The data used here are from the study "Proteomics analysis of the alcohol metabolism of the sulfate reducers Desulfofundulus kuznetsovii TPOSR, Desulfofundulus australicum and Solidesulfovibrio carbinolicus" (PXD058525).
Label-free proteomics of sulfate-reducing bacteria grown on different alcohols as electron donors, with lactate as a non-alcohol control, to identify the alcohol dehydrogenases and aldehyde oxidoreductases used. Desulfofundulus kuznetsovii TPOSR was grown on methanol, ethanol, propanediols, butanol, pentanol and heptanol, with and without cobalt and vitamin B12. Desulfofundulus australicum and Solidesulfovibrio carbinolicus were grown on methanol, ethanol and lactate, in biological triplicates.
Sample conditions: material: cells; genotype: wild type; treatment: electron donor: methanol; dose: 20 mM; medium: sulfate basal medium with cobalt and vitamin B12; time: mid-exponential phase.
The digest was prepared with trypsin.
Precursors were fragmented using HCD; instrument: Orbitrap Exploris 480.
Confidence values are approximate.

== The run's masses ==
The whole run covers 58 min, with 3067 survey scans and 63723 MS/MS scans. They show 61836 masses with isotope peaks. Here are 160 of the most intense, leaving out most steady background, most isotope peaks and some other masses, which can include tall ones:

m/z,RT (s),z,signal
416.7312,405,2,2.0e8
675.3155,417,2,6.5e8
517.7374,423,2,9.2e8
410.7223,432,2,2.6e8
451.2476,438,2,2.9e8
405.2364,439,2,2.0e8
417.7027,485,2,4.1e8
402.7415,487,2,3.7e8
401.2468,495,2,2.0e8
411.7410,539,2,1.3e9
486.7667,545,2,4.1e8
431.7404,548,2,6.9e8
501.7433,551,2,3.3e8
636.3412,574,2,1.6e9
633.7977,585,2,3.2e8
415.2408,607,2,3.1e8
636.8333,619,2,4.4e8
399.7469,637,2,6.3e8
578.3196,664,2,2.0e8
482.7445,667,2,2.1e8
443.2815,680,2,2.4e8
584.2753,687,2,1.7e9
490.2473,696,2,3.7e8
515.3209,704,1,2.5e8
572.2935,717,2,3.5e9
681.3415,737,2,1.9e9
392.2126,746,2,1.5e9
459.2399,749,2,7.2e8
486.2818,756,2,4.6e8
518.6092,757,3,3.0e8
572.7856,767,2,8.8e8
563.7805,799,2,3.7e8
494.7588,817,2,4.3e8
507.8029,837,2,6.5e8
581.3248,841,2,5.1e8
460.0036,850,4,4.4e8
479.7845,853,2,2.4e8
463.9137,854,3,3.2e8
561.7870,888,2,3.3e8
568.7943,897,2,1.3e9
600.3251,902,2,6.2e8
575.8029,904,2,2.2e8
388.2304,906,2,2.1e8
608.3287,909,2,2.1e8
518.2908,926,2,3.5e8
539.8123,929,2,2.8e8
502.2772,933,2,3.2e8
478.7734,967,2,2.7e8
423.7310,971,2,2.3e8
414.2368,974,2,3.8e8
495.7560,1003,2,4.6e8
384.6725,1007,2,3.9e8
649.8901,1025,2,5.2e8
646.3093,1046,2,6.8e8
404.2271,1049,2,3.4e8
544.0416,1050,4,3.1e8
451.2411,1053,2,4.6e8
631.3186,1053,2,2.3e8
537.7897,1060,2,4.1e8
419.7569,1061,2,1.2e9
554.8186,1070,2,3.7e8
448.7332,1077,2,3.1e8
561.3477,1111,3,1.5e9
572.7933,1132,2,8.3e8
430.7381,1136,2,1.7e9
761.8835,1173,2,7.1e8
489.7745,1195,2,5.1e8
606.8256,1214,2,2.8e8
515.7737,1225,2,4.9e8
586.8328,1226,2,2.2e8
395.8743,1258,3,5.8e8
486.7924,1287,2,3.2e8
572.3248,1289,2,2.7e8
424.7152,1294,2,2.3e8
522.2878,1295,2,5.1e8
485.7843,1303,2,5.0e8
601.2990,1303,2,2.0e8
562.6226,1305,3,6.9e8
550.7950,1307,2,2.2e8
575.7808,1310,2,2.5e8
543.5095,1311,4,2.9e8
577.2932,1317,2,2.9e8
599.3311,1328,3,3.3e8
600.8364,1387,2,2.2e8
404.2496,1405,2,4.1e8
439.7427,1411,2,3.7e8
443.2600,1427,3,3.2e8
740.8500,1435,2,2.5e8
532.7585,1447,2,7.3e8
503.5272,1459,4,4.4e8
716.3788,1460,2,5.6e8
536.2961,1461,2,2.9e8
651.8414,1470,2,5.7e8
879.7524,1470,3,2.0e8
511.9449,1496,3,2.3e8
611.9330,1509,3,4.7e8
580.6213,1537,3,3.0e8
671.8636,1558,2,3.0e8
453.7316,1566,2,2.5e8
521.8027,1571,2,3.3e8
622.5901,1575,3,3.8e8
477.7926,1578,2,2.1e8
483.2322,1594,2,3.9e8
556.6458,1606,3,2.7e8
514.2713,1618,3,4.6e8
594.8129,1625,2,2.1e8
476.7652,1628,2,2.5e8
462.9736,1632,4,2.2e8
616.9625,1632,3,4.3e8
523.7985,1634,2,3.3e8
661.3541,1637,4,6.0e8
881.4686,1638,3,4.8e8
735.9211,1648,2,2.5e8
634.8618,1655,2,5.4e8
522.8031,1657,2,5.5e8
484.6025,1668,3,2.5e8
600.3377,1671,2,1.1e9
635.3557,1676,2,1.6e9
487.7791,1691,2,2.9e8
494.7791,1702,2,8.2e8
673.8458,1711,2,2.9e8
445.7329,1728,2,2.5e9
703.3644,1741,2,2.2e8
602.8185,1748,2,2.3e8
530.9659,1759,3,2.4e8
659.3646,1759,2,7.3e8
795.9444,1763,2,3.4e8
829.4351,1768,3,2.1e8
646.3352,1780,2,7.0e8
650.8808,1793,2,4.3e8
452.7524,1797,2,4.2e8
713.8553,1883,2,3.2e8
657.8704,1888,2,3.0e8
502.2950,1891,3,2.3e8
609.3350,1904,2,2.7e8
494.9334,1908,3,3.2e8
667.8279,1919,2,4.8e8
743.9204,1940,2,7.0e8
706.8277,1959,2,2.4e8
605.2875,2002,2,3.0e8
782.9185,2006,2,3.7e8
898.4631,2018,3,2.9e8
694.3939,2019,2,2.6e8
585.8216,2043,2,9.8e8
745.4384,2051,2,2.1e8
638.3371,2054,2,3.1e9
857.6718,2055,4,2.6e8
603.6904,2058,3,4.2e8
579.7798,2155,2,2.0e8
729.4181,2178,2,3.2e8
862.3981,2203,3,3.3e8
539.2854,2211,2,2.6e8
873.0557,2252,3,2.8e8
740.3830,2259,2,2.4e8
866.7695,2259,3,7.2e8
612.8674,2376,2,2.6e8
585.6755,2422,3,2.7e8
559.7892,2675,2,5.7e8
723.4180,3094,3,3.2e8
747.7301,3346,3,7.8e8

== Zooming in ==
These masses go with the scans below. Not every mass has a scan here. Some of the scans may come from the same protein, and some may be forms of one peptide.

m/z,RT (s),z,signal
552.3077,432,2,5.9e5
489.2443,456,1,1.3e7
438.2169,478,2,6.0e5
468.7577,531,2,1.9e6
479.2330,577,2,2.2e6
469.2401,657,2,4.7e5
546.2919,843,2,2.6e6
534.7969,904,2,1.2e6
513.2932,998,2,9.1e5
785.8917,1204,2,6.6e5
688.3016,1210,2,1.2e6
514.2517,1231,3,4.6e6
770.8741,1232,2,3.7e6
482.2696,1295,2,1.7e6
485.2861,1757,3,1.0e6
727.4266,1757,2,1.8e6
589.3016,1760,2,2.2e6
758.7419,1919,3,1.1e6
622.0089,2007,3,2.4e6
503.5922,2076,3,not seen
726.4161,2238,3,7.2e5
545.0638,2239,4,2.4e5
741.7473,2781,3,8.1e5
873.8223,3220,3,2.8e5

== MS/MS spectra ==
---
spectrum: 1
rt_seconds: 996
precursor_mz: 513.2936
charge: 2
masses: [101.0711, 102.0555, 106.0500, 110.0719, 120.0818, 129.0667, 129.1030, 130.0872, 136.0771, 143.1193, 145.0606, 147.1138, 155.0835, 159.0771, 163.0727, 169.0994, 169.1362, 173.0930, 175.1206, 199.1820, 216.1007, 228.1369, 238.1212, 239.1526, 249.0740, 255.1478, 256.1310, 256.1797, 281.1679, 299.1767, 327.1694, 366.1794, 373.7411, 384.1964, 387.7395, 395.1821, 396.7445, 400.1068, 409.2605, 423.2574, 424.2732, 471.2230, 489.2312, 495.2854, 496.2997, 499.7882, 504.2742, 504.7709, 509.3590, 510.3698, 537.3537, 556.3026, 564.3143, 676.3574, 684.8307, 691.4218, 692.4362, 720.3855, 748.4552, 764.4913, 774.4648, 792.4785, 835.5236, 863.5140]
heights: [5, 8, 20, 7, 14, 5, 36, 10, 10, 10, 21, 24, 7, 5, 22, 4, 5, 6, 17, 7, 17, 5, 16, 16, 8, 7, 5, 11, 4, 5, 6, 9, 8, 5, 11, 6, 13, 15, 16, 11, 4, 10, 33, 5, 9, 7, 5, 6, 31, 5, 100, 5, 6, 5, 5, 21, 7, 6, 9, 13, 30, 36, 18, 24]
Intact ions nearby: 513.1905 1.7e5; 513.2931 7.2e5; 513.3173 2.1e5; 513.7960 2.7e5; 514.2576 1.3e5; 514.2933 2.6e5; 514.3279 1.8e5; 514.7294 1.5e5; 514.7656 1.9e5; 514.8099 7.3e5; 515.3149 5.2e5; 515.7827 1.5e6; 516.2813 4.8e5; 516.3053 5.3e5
Fragment ions:
106.0500 → y1 +S
163.0727 → y2 +G
489.2312 → y6
256.1797 → b2 +VR
424.2732 → b4 +PA
537.3537 → b5 +L
691.4218 → b7 +PG
792.4785 → b8 +T
396.7445 → b8 2+
863.5140 → b9 +A
145.0606 → y2-H2O
216.1007 → y3-H2O
471.2230 → y6-H2O
239.1526 → b2-NH3
774.4648 → b8-H2O
387.7395 → b8-H2O 2+
423.2574 → b9-H2O 2+
509.3590 → a5
835.5236 → a9
504.7709 → parent-NH3 2+
101.0711 → int. AG-CO
129.0667 → int. AG
155.0835 → int. PG
159.0771 → int. GT
169.0994 → int. PA
173.0930 → int. TA
238.1212 → int. PGT-H2O
256.1310 → int. PGT
327.1694 → int. PGTA
Best match: VRPALPGTAGS - 99%

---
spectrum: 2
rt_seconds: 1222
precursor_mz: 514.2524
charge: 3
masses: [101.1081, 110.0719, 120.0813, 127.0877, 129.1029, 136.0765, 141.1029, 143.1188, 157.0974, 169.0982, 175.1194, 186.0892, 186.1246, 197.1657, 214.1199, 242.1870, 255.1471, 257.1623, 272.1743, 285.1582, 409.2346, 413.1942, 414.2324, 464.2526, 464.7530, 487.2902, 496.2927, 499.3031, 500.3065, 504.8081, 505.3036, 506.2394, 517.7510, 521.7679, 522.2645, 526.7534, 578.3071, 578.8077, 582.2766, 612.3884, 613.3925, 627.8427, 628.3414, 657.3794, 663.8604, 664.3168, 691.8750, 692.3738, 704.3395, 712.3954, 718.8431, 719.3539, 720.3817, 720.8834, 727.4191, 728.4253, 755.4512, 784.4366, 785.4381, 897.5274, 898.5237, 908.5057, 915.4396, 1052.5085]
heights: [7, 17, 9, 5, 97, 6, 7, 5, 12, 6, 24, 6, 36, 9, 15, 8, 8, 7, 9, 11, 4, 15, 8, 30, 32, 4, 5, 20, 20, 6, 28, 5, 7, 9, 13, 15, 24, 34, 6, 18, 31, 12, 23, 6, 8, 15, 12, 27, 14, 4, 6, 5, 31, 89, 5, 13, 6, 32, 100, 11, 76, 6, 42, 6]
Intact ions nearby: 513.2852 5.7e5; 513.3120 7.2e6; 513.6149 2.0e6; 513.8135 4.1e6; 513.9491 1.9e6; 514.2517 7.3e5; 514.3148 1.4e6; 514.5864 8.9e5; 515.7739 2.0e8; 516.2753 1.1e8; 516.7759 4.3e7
Fragment ions:
175.1194 → y1 +R
506.2394 → y4 +EAM
704.3395 → y6 +PT
915.4396 → y8 +PN
1052.5085 → y9 +H
526.7534 → y9 2+
664.3168 → y11 2+ +FQ
214.1199 → b2 +NV
517.7510 → y9-H2O 2+
582.2766 → y10-NH3 2+
186.1246 → a2
110.0719 → imm(H)
120.0813 → imm(F)
Best match: NVFQHPNPTEAMR - 99%

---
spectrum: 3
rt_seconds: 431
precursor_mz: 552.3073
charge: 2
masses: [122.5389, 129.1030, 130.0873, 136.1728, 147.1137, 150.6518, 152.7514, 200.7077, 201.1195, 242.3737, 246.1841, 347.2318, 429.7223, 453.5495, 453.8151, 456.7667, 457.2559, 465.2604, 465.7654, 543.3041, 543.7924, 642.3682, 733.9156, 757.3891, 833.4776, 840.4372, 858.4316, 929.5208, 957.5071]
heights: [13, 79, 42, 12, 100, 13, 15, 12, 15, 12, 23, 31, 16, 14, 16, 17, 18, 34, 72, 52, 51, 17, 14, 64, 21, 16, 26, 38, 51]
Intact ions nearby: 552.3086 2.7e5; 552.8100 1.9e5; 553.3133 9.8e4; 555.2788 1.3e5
Fragment ions:
147.1137 → y1 +K
246.1841 → y2 +V
347.2318 → y3 +T
642.3682 → b5
757.3891 → b6 +D
858.4316 → b7 +T
429.7223 → b7 2+
957.5071 → b8 +V
129.1030 → y1-H2O
130.0873 → y1-NH3
543.3041 → parent-H2O 2+
543.7924 → parent-NH3 2+
Best match: KLREDDTVK - 98%

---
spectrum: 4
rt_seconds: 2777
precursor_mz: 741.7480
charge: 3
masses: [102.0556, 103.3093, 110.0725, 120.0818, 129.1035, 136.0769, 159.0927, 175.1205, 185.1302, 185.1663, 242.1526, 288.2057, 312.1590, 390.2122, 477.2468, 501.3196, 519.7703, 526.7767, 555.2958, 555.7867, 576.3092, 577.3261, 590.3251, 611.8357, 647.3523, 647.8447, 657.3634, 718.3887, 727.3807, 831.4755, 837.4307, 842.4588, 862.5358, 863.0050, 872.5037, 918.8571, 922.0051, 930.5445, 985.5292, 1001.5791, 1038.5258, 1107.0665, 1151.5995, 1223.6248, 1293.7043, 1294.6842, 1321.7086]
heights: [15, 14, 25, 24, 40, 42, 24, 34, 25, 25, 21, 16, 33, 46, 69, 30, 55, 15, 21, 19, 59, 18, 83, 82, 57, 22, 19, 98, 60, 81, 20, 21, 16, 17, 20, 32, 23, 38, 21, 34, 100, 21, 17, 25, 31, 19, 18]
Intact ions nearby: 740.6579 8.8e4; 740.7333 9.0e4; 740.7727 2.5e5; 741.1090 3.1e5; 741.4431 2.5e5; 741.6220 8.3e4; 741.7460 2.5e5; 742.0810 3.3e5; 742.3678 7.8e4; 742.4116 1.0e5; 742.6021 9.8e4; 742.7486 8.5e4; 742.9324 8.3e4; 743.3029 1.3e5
Fragment ions:
175.1205 → y1 +R
390.2122 → y4 +GGT
477.2468 → y5 +S
590.3251 → y6 +L
718.3887 → y7 +Q
831.4755 → y8 +L
930.5445 → y9 +V
1001.5791 → y10 +A
727.3807 → b6
1038.5258 → b9 +PVD
519.7703 → b9 2+
1151.5995 → b10 +I
576.3092 → b10 2+
611.8357 → b11 2+ +A
1293.7043 → b12 +A
647.3523 → b12 2+
185.1302 → int. IA
242.1526 → int. LQ
312.1590 → int. PVD
102.0556 → imm(E)
110.0725 → imm(H)
136.0769 → imm(Y)
Best match: AYLHEIPVDIAAVLQLSGGTR - 99%

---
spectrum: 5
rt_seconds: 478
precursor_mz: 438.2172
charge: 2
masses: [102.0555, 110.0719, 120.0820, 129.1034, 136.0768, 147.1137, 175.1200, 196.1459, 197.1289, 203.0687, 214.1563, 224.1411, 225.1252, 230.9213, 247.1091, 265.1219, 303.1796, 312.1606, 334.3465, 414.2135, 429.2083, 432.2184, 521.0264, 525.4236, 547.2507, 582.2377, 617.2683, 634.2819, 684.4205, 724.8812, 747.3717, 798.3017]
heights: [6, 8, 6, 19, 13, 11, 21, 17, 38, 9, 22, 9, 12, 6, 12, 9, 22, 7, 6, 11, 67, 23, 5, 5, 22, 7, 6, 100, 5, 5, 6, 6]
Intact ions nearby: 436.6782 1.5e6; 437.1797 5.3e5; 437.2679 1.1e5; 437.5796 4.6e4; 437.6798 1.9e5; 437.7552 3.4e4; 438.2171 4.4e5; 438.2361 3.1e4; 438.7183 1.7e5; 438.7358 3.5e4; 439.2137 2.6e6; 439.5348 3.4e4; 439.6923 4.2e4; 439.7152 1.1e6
Fragment ions:
175.1200 → y1 +R
303.1796 → y2 +Q
432.2184 → y3 +E
547.2507 → y4 +D
634.2819 → y5 +S
747.3717 → y6 +L
414.2135 → y3-H2O
265.1219 → y4-H2O 2+
224.1411 → b2-H2O
225.1252 → b2-NH3
312.1606 → b3-NH3
214.1563 → a2
429.2083 → parent-H2O 2+
203.0687 → int. SD
102.0555 → imm(E)
Best match: QLSDEQR - 99%

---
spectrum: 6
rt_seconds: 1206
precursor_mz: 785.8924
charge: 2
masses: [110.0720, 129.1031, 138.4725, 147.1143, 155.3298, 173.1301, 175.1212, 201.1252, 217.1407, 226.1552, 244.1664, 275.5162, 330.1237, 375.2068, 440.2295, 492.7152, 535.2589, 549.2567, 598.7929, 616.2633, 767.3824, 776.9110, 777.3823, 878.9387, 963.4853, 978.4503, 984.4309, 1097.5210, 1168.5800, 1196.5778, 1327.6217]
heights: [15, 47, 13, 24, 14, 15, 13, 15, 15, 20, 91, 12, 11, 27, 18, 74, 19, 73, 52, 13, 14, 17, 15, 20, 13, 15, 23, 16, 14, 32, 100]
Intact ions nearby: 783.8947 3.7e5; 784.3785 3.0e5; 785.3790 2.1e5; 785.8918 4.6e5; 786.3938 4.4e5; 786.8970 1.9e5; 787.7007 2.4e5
Fragment ions:
147.1143 → y1 +K
244.1664 → y2 +P
375.2068 → y3 +M
440.2295 → b4
984.4309 → b8
492.7152 → b8 2+
1097.5210 → b9 +I
549.2567 → b9 2+
1196.5778 → b10 +V
598.7929 → b10 2+
1327.6217 → b11 +M
129.1031 → y1-H2O
226.1552 → y2-H2O
1168.5800 → a10
777.3823 → parent-NH3 2+
110.0720 → imm(H)
Best match: ARPDHYEDIVMPK - 98%

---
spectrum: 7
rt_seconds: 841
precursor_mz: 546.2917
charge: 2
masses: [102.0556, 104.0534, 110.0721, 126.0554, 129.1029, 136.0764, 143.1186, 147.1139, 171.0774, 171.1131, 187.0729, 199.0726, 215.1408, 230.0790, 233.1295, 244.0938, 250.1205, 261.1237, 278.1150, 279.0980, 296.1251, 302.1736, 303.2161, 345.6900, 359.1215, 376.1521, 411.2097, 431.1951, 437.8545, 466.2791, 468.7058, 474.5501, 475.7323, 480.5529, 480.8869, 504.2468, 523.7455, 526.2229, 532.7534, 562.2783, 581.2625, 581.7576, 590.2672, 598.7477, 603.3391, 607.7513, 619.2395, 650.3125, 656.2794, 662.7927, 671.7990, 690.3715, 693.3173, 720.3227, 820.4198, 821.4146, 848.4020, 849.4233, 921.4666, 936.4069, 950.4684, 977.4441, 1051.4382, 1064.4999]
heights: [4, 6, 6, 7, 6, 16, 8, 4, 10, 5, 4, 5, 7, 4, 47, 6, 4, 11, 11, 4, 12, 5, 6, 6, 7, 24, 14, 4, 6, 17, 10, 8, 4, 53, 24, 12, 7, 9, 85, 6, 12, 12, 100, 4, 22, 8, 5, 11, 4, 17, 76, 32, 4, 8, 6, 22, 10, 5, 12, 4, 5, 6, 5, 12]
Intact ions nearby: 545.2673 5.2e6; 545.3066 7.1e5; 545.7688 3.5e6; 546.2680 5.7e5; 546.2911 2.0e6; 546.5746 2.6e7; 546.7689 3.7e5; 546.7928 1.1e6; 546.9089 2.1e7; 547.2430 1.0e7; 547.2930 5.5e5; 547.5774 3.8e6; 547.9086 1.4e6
Fragment ions:
650.3125 → y6
820.4198 → y8 +GL
921.4666 → y9 +T
171.1131 → b2 +AV
143.1186 → a2
Best match: AVTGLSDTATR - 90%

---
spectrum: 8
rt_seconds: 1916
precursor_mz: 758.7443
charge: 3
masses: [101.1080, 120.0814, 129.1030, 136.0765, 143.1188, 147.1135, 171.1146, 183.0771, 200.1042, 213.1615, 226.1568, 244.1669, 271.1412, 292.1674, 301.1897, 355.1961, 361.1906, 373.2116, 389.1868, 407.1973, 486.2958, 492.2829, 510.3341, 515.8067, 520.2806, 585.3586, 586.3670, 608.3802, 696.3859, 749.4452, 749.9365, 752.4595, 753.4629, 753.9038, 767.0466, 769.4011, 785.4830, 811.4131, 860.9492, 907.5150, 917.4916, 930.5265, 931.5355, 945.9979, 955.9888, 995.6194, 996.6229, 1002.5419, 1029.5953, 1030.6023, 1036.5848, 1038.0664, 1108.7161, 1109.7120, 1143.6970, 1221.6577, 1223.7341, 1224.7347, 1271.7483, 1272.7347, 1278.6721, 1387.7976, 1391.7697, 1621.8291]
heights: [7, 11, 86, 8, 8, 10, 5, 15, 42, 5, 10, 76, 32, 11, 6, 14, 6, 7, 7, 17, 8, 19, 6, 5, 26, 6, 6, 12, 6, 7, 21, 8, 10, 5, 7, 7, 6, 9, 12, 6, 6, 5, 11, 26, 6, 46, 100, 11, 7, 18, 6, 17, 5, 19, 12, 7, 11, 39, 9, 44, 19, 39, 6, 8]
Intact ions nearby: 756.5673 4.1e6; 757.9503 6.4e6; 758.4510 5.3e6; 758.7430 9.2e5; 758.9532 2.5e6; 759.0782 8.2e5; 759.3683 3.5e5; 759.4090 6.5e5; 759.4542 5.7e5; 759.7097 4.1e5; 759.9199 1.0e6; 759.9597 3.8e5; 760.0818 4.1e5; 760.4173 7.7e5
Fragment ions:
147.1135 → y1 +K
608.3802 → y5
907.5150 → y8 +EAV
1036.5848 → y9 +E
1221.6577 → y11 +GQ
1278.6721 → y12 +G
1391.7697 → y13 +L
696.3859 → y13 2+
753.9038 → y14 2+ +D
1621.8291 → y15 +D
811.4131 → y15 2+
860.9492 → y16 2+ +V
917.4916 → y17 2+ +L
945.9979 → y18 2+ +G
1002.5419 → y19 2+ +I
1038.0664 → y20 2+ +A
200.1042 → b2 +AQ
271.1412 → b3 +A
129.1030 → y1-H2O
183.0771 → b2-NH3
101.1080 → imm(K)
136.0765 → imm(Y)
Best match: AQAIGLVDDLGGQEEAVGYLKK - 99%
Looks chimeric with: KYDLPLTVVIEPK, 2+, precursor 757.95. Ions: y2 244.1669, b2 292.1674, y3 373.2116, b3 407.1973, y4 486.2958, b4 520.2806, y7 785.4830, y9 995.6194, y11 1223.7341

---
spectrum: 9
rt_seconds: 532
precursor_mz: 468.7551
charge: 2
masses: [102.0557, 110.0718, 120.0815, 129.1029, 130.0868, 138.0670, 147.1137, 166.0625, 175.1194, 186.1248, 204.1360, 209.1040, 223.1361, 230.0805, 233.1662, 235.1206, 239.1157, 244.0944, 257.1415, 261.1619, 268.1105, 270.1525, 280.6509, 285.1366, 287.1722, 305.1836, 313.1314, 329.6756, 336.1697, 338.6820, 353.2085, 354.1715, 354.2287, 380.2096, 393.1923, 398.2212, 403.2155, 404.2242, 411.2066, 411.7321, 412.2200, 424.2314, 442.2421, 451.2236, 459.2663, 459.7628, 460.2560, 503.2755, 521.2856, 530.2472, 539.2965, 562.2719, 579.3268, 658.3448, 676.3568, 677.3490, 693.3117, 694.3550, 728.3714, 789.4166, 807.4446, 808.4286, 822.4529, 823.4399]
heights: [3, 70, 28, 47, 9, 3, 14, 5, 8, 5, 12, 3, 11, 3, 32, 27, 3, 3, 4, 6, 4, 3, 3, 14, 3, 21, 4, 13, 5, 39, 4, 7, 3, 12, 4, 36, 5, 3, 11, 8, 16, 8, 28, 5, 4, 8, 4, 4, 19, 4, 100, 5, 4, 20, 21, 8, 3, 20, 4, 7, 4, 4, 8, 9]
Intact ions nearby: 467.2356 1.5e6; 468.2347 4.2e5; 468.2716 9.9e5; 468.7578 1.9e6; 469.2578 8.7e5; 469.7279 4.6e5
Fragment ions:
147.1137 → y1 +K
204.1360 → y2 +G
305.1836 → y3 +T
442.2421 → y4 +H
539.2965 → y5 +P
270.1525 → y5 2+
676.3568 → y6 +H
338.6820 → y6 2+
412.2200 → y7 2+ +F
261.1619 → b2 +LF
398.2212 → b3 +H
129.1029 → y1-H2O
130.0868 → y1-NH3
186.1248 → y2-H2O
287.1722 → y3-H2O
424.2314 → y4-H2O
521.2856 → y5-H2O
658.3448 → y6-H2O
329.6756 → y6-H2O 2+
403.2155 → y7-H2O 2+
380.2096 → b3-H2O
233.1662 → a2
235.1206 → int. HP
239.1157 → int. HT
257.1415 → int. FH-CO
285.1366 → int. FH
336.1697 → int. PHT
393.1923 → int. PHTG
110.0718 → imm(H)
120.0815 → imm(F)
Best match: LFHPHTGK - 90%

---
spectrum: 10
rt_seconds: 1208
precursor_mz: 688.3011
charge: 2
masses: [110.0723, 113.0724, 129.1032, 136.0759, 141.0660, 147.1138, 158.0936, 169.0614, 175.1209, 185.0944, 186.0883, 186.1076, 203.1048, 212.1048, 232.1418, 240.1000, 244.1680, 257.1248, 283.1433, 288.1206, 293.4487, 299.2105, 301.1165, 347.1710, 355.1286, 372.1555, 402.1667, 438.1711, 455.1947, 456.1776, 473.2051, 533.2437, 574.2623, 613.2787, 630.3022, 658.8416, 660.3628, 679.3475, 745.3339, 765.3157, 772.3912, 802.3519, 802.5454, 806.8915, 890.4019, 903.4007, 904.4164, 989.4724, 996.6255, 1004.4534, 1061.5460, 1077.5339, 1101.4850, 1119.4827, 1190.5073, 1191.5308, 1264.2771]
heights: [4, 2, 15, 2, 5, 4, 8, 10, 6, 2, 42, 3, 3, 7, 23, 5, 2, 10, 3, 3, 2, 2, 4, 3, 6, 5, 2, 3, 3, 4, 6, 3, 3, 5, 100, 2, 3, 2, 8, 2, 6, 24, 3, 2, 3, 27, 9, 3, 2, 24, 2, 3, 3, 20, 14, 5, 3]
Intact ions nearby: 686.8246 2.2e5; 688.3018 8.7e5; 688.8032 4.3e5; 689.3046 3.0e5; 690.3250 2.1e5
Fragment ions:
175.1209 → y1 +R
232.1418 → y2 +G
347.1710 → y3 +D
533.2437 → y4 +W
630.3022 → y5 +P
745.3339 → y6 +D
802.3519 → y7 +G
903.4007 → y8 +T
1004.4534 → y9 +T
1119.4827 → y10 +D
1190.5073 → y11 +A
186.0883 → b2 +AN
257.1248 → b3 +A
372.1555 → b4 +D
473.2051 → b5 +T
613.2787 → y5-NH3
1101.4850 → y10-H2O
169.0614 → b2-NH3
240.1000 → b3-NH3
355.1286 → b4-NH3
455.1947 → b5-H2O
456.1776 → b5-NH3
158.0936 → a2
185.0944 → int. TT-H2O
203.1048 → int. TT
288.1206 → int. ADT
301.1165 → int. NAD
402.1667 → int. NADT
Best match: ANADTTGDPWDGR - 99%

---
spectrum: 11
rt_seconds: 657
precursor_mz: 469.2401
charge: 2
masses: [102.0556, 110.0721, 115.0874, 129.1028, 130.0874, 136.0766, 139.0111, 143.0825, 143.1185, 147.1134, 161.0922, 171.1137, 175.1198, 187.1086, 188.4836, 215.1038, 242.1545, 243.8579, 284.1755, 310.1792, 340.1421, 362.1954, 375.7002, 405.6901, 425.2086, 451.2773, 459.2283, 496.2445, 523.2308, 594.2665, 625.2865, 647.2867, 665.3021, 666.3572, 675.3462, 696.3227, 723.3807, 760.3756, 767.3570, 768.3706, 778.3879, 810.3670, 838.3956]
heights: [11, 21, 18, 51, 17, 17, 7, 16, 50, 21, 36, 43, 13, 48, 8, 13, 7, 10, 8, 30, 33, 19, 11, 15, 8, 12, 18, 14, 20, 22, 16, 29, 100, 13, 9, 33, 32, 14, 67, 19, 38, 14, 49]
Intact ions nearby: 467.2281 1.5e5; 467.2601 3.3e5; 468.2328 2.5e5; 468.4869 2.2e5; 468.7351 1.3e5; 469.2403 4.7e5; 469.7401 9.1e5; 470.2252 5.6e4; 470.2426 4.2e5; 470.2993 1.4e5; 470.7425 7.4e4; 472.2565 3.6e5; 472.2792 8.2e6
Fragment ions:
147.1134 → y1 +K
310.1792 → y2 +Y
425.2086 → y3 +D
496.2445 → y4 +A
625.2865 → y5 +E
696.3227 → y6 +A
767.3570 → y7 +A
838.3956 → y8 +A
171.1137 → b2 +VA
242.1545 → b3 +A
129.1028 → y1-H2O
130.0874 → y1-NH3
143.1185 → a2
102.0556 → imm(E)
136.0766 → imm(Y)
Best match: VAAAEADYK - 99%

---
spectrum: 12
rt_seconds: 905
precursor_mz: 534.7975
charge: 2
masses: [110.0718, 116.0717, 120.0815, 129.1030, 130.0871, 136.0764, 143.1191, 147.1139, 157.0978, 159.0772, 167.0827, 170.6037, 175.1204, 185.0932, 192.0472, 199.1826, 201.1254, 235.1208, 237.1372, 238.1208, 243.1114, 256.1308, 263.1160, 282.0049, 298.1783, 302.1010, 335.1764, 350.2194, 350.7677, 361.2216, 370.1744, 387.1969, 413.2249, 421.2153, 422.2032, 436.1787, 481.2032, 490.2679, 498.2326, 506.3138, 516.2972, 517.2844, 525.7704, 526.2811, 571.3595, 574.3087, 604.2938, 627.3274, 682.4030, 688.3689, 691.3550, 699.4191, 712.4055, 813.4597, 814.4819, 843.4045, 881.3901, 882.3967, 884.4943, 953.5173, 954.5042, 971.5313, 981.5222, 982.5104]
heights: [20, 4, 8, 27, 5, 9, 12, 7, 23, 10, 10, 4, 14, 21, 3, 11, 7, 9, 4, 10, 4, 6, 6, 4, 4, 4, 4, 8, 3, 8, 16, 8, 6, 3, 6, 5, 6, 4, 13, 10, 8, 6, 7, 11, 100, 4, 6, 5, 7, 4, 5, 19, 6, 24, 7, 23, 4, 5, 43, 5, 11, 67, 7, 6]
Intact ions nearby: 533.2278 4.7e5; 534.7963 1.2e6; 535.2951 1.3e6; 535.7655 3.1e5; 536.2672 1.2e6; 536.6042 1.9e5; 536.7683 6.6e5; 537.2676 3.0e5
Fragment ions:
175.1204 → y1 +R
361.2216 → y3 +SV
571.3595 → y5 +PL
699.4191 → y6 +Q
813.4597 → y7 +N
884.4943 → y8 +A
971.5313 → y9 +S
185.0932 → b2 +PS
256.1308 → b3 +A
370.1744 → b4 +N
498.2326 → b5 +Q
953.5173 → y9-H2O
954.5042 → y9-NH3
167.0827 → b2-H2O
238.1208 → b3-H2O
481.2032 → b5-NH3
157.0978 → a2
526.2811 → parent-NH3 2+
159.0772 → int. SA
201.1254 → int. LS
243.1114 → int. NQ
298.1783 → int. PLS
Best match: PSANQPLSVR - 99%

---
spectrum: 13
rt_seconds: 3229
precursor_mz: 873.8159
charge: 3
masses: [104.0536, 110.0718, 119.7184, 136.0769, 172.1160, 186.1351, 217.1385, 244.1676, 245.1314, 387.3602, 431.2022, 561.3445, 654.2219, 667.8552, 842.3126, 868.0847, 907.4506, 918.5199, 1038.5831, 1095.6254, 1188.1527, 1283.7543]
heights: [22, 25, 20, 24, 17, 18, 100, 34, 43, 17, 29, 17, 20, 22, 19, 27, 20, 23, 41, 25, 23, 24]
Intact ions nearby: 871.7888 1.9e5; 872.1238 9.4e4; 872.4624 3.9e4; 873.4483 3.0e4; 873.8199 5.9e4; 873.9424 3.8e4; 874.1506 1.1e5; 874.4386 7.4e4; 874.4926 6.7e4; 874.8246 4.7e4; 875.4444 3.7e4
Fragment ions:
244.1676 → y2 +PK
1283.7543 → y13
1038.5831 → y21 2+
1188.1527 → y24 2+ +ADL
245.1314 → b2 +ML
431.2022 → b4 +AD
217.1385 → a2
104.0536 → imm(M)
110.0718 → imm(H)
Best match: MLADLGAIVDEAHGFGTPVLALIAPK - 60%

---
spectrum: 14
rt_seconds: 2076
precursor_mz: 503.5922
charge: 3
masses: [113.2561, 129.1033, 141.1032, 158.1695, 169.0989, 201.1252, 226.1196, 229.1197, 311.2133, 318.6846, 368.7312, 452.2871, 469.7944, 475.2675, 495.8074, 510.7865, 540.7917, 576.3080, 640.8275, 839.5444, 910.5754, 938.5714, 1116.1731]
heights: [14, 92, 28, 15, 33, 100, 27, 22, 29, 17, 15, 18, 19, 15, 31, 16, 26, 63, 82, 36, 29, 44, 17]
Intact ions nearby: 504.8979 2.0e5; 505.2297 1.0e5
Fragment ions:
318.6846 → y5 2+
475.2675 → y8 2+ +IAE
540.7917 → y9 2+ +M
576.3080 → y10 2+ +A
640.8275 → y11 2+ +E
229.1197 → b2 +DL
201.1252 → a2
Best match: DLEAMIAEGTFRR - 90%

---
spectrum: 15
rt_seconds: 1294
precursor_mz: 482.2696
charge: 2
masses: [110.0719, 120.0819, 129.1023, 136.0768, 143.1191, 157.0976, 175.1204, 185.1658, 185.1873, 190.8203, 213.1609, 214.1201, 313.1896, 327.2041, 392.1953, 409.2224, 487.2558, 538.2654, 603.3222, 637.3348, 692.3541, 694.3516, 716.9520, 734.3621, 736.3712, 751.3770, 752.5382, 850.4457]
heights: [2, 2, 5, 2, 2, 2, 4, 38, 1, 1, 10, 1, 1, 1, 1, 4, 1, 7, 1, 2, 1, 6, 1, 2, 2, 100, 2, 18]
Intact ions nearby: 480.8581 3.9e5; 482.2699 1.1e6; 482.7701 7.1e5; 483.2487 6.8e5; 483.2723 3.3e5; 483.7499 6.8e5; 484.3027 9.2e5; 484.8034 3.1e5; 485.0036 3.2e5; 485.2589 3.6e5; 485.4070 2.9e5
Fragment ions:
175.1204 → y1 +R
409.2224 → y3 +SF
538.2654 → y4 +E
637.3348 → y5 +V
694.3516 → y6 +G
751.3770 → y7 +G
850.4457 → y8 +V
213.1609 → b2 +IV
327.2041 → b4 +GG
392.1953 → y3-NH3
185.1658 → a2
129.1023 → int. VG-CO
157.0976 → int. VG
214.1201 → int. VGG
313.1896 → int. VGGV
120.0819 → imm(F)
Best match: IVGGVESFR - 99%

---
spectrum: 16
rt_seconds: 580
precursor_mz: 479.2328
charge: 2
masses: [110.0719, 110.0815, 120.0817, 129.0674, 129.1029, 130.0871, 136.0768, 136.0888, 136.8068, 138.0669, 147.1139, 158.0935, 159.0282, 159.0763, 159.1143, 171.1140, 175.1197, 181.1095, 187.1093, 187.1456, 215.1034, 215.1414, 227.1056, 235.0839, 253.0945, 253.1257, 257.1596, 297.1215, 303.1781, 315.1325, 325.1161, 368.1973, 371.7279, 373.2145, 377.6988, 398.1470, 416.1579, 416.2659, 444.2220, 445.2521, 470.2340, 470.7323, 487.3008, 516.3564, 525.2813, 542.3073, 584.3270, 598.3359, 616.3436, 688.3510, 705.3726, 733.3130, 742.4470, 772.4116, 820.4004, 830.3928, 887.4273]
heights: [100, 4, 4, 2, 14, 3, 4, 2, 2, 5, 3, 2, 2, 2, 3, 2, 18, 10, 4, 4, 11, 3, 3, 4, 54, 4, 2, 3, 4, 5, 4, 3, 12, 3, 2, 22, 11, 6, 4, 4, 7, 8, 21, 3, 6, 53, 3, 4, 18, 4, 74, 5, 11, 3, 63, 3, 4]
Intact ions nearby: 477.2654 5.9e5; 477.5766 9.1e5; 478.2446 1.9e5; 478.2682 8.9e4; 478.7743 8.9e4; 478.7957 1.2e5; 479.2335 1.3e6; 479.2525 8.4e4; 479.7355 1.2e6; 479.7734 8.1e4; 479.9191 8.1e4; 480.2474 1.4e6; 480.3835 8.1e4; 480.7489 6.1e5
Fragment ions:
175.1197 → y1 +R
445.2521 → y4 +GNV
542.3073 → y5 +P
705.3726 → y6 +Y
820.4004 → y7 +D
253.0945 → b2 +HD
416.1579 → b3 +Y
158.0935 → y1-NH3
257.1596 → y2-NH3
525.2813 → y5-NH3
688.3510 → y6-NH3
235.0839 → b2-H2O
398.1470 → b3-H2O
368.1973 → int. PGNV
110.0719 → imm(H)
136.0768 → imm(Y)
Best match: HDYPGNVR - 99%

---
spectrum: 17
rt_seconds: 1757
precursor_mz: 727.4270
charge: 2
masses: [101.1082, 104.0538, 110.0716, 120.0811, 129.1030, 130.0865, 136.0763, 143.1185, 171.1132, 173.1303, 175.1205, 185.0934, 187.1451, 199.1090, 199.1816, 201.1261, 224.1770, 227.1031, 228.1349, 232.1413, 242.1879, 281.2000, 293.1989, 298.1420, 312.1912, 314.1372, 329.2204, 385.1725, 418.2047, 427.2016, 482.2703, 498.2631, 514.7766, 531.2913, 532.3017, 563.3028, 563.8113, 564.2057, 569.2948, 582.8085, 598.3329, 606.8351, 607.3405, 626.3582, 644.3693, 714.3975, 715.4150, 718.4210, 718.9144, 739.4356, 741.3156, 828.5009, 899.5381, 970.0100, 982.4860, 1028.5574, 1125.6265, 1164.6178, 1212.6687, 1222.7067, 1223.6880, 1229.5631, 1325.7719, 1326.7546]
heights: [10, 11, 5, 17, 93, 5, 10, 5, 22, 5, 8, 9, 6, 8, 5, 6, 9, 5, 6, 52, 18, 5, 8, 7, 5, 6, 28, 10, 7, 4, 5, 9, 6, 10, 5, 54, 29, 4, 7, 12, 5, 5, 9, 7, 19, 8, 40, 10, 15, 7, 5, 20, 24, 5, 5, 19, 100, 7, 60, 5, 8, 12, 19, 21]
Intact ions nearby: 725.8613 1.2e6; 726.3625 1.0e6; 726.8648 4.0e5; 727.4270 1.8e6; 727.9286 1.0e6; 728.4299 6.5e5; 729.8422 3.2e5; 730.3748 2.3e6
Fragment ions:
175.1205 → y1 +R
232.1413 → y2 +G
418.2047 → y4 +AD
531.2913 → y5 +I
644.3693 → y6 +L
715.4150 → y7 +A
828.5009 → y8 +I
899.5381 → y9 +A
1028.5574 → y10 +E
1125.6265 → y11 +P
1212.6687 → y12 +S
606.8351 → y12 2+
1325.7719 → y13 +L
242.1879 → b2 +KL
329.2204 → b3 +S
626.3582 → b6 +PEA
739.4356 → b7 +I
1222.7067 → b12
598.3329 → y12-NH3 2+
224.1770 → b2-H2O
312.1912 → b3-NH3
101.1082 → a1
718.4210 → parent-H2O 2+
718.9144 → parent-NH3 2+
173.1303 → int. LS-CO
185.0934 → int. SP
199.1090 → int. PE-CO
201.1261 → int. LS
227.1031 → int. PE
298.1420 → int. PEA
314.1372 → int. SPE
385.1725 → int. SPEA
Best match: KLSPEAIALIADGR - 99%

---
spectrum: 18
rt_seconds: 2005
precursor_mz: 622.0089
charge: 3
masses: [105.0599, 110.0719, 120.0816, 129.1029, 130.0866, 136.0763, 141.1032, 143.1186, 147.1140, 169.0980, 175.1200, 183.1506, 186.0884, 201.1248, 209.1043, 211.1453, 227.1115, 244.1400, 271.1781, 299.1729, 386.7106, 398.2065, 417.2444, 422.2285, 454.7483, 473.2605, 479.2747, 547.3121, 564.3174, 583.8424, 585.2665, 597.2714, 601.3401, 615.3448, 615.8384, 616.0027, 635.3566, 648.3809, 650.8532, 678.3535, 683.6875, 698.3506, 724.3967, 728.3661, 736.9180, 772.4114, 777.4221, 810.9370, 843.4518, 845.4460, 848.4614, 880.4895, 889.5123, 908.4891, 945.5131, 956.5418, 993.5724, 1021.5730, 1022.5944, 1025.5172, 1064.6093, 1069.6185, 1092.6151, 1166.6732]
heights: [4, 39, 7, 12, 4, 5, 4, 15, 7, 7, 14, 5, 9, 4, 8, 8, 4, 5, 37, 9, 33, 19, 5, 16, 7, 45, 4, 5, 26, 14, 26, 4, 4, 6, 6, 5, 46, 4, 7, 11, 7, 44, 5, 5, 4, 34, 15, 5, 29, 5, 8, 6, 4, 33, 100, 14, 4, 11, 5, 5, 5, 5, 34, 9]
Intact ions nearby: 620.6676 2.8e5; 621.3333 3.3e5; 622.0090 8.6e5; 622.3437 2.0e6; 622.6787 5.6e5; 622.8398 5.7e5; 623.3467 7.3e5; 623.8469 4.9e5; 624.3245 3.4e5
Fragment ions:
175.1200 → y1 +R
417.2444 → y3 +IE
564.3174 → y4 +F
635.3566 → y5 +A
772.4114 → y6 +H
386.7106 → y6 2+
843.4518 → y7 +A
422.2285 → y7 2+
956.5418 → y8 +L
1069.6185 → y9 +L
1166.6732 → y10 +P
583.8424 → y10 2+
810.9370 → y14 2+
244.1400 → b2 +SR
585.2665 → b5 +PED
698.3506 → b6 +I
398.2065 → b7 2+ +P
908.4891 → b8 +L
454.7483 → b8 2+
1021.5730 → b9 +L
1092.6151 → b10 +A
615.3448 → b11 2+ +H
650.8532 → b12 2+ +A
724.3967 → b13 2+ +F
845.4460 → b15 2+ +IE
880.4895 → y15-NH3 2+
227.1115 → b2-NH3
993.5724 → a9
1064.6093 → a10
616.0027 → parent-H2O 3+
183.1506 → int. IP-CO
209.1043 → int. AH
211.1453 → int. IP
110.0719 → imm(H)
120.0816 → imm(F)
Best match: SRPEDIPLLAHAFIER - 99%
Looks chimeric with: AGGIPAVMSELAK, 2+, precursor 622.34. Ions: y1 147.1140, b3 186.0884, b4 299.1729, y5 547.3121, y6 678.3535, y7 777.4221, y8 848.4614, y9 945.5131

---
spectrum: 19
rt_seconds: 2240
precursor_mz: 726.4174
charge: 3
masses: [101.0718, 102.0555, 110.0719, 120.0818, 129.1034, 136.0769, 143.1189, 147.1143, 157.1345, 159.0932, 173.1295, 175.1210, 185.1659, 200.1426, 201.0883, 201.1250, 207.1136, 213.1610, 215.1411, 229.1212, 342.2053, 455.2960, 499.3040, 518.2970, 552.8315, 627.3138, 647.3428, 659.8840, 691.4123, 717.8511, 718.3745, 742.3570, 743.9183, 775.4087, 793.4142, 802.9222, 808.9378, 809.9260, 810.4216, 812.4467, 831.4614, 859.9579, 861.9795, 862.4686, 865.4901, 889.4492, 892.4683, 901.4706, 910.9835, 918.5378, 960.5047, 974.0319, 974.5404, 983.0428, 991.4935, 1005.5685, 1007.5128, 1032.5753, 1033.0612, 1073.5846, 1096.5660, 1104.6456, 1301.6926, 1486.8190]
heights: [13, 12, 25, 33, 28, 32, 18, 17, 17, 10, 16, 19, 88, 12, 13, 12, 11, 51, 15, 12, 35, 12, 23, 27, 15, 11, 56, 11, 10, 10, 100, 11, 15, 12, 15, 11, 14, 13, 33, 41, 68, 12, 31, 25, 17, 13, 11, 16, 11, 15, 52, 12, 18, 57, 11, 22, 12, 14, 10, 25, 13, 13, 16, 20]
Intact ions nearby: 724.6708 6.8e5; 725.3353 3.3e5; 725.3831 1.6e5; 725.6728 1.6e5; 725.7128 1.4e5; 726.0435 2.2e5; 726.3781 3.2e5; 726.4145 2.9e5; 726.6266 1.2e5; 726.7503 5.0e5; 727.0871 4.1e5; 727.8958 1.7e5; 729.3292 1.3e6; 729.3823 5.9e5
Fragment ions:
175.1210 → y1 +R
518.2970 → y4 +ETL
647.3428 → y5 +E
718.3745 → y6 +A
831.4614 → y7 +L
960.5047 → y8 +E
1073.5846 → y9 +L
1301.6926 → y11 +EV
1486.8190 → y13 +GK
743.9183 → y13 2+
812.4467 → y14 2+ +H
861.9795 → y15 2+ +V
918.5378 → y16 2+ +I
983.0428 → y17 2+ +E
1032.5753 → y18 2+ +V
213.1610 → b2 +IV
342.2053 → b3 +E
455.2960 → b4 +I
691.4123 → b6 +VH
1005.5685 → b9 +GKE
1104.6456 → b10 +V
552.8315 → b10 2+
974.0319 → y17-H2O 2+
974.5404 → y17-NH3 2+
185.1659 → a2
201.0883 → int. AE
201.1250 → int. VE-CO
215.1411 → int. TL
229.1212 → int. VE
102.0555 → imm(E)
110.0719 → imm(H)
Best match: IVEIVHGKEVLELAEETLR - 99%

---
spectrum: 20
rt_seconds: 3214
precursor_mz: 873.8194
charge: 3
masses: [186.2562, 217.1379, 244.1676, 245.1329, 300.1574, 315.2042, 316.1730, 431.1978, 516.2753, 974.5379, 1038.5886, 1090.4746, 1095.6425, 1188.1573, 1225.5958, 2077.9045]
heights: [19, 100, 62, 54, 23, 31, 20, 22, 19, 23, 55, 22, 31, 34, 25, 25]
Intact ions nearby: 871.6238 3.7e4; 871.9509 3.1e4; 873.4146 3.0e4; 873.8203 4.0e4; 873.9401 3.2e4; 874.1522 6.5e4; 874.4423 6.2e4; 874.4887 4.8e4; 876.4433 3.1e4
Fragment ions:
244.1676 → y2 +PK
315.2042 → y3 +A
1038.5886 → y21 2+
1188.1573 → y24 2+ +ADL
245.1329 → b2 +ML
316.1730 → b3 +A
431.1978 → b4 +D
217.1379 → a2
300.1574 → int. LAD
Best match: MLADLGAIVDEAHGFGTPVLALIAPK - 90%

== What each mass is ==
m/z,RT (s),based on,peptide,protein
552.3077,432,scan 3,KLREDDTVK,sppA
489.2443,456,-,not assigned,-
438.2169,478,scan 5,QLSDEQR,sppA
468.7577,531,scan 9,LFHPHTGK,Fructose-bisphosphate aldolase (A0A4P6HP83)
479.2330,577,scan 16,HDYPGNVR,Fis family transcriptional regulator (A0A4P6HRF4)
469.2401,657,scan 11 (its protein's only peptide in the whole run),VAAAEADYK,General secretion pathway protein G (A0A1M6GGF7) (rests on one peptide)
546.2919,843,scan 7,AVTGLSDTATR,Fis family transcriptional regulator (A0A4P6HRF4)
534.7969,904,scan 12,PSANQPLSVR,sppA
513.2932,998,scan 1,VRPALPGTAGS,cyoB
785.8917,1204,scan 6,ARPDHYEDIVMPK,cyoB
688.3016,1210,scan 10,ANADTTGDPWDGR,cyoB
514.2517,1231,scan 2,NVFQHPNPTEAMR,Fructose-bisphosphate aldolase (A0A4P6HP83)
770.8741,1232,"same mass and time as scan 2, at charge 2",NVFQHPNPTEAMR,Fructose-bisphosphate aldolase (A0A4P6HP83)
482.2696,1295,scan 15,IVGGVESFR,Fis family transcriptional regulator (A0A4P6HRF4)
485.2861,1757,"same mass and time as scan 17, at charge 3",KLSPEAIALIADGR,sppA
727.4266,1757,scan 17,KLSPEAIALIADGR,sppA
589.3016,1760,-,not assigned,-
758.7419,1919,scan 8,AQAIGLVDDLGGQEEAVGYLKK,sppA
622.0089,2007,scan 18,SRPEDIPLLAHAFIER,Fis family transcriptional regulator (A0A4P6HRF4)
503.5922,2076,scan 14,DLEAMIAEGTFRR,Fis family transcriptional regulator (A0A4P6HRF4)
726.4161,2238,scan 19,IVEIVHGKEVLELAEETLR,Fructose-bisphosphate aldolase (A0A4P6HP83)
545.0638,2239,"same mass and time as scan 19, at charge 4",IVEIVHGKEVLELAEETLR,Fructose-bisphosphate aldolase (A0A4P6HP83)
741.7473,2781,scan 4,AYLHEIPVDIAAVLQLSGGTR,Fructose-bisphosphate aldolase (A0A4P6HP83)
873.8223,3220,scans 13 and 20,MLADLGAIVDEAHGFGTPVLALIAPK,Fructose-bisphosphate aldolase (A0A4P6HP83)

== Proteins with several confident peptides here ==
- Scans 1, 6 and 10: 3 peptides of Cytochrome o ubiquinol oxidase subunit I (cyoB, A0A4P6HZK3, Solidesulfovibrio carbinolicus). These scans cover residues 525-537, 575-587 and 651-661 of its 661 residues.
- Scans 2, 4, 9, 19 and 20: 5 peptides of Fructose-bisphosphate aldolase (C3Y92_17365, A0A4P6HP83, Solidesulfovibrio carbinolicus). These scans cover residues 11-18, 63-83, 122-147, 231-243 and 245-263 of its 285 residues. Scan 13 may belong here too.
- Scans 3, 5, 8, 12 and 17: 5 peptides of Signal peptide peptidase SppA (sppA, A0A4P6HI07, Solidesulfovibrio carbinolicus). These scans cover residues 2-11, 76-84, 186-192, 215-228 and 235-256 of its 312 residues.
- Scans 7, 14, 15, 16 and 18: 5 peptides of Fis family transcriptional regulator (C3Y92_03345, A0A4P6HRF4, Solidesulfovibrio carbinolicus). These scans cover residues 108-116, 280-292, 310-325, 333-343 and 348-355 of its 443 residues.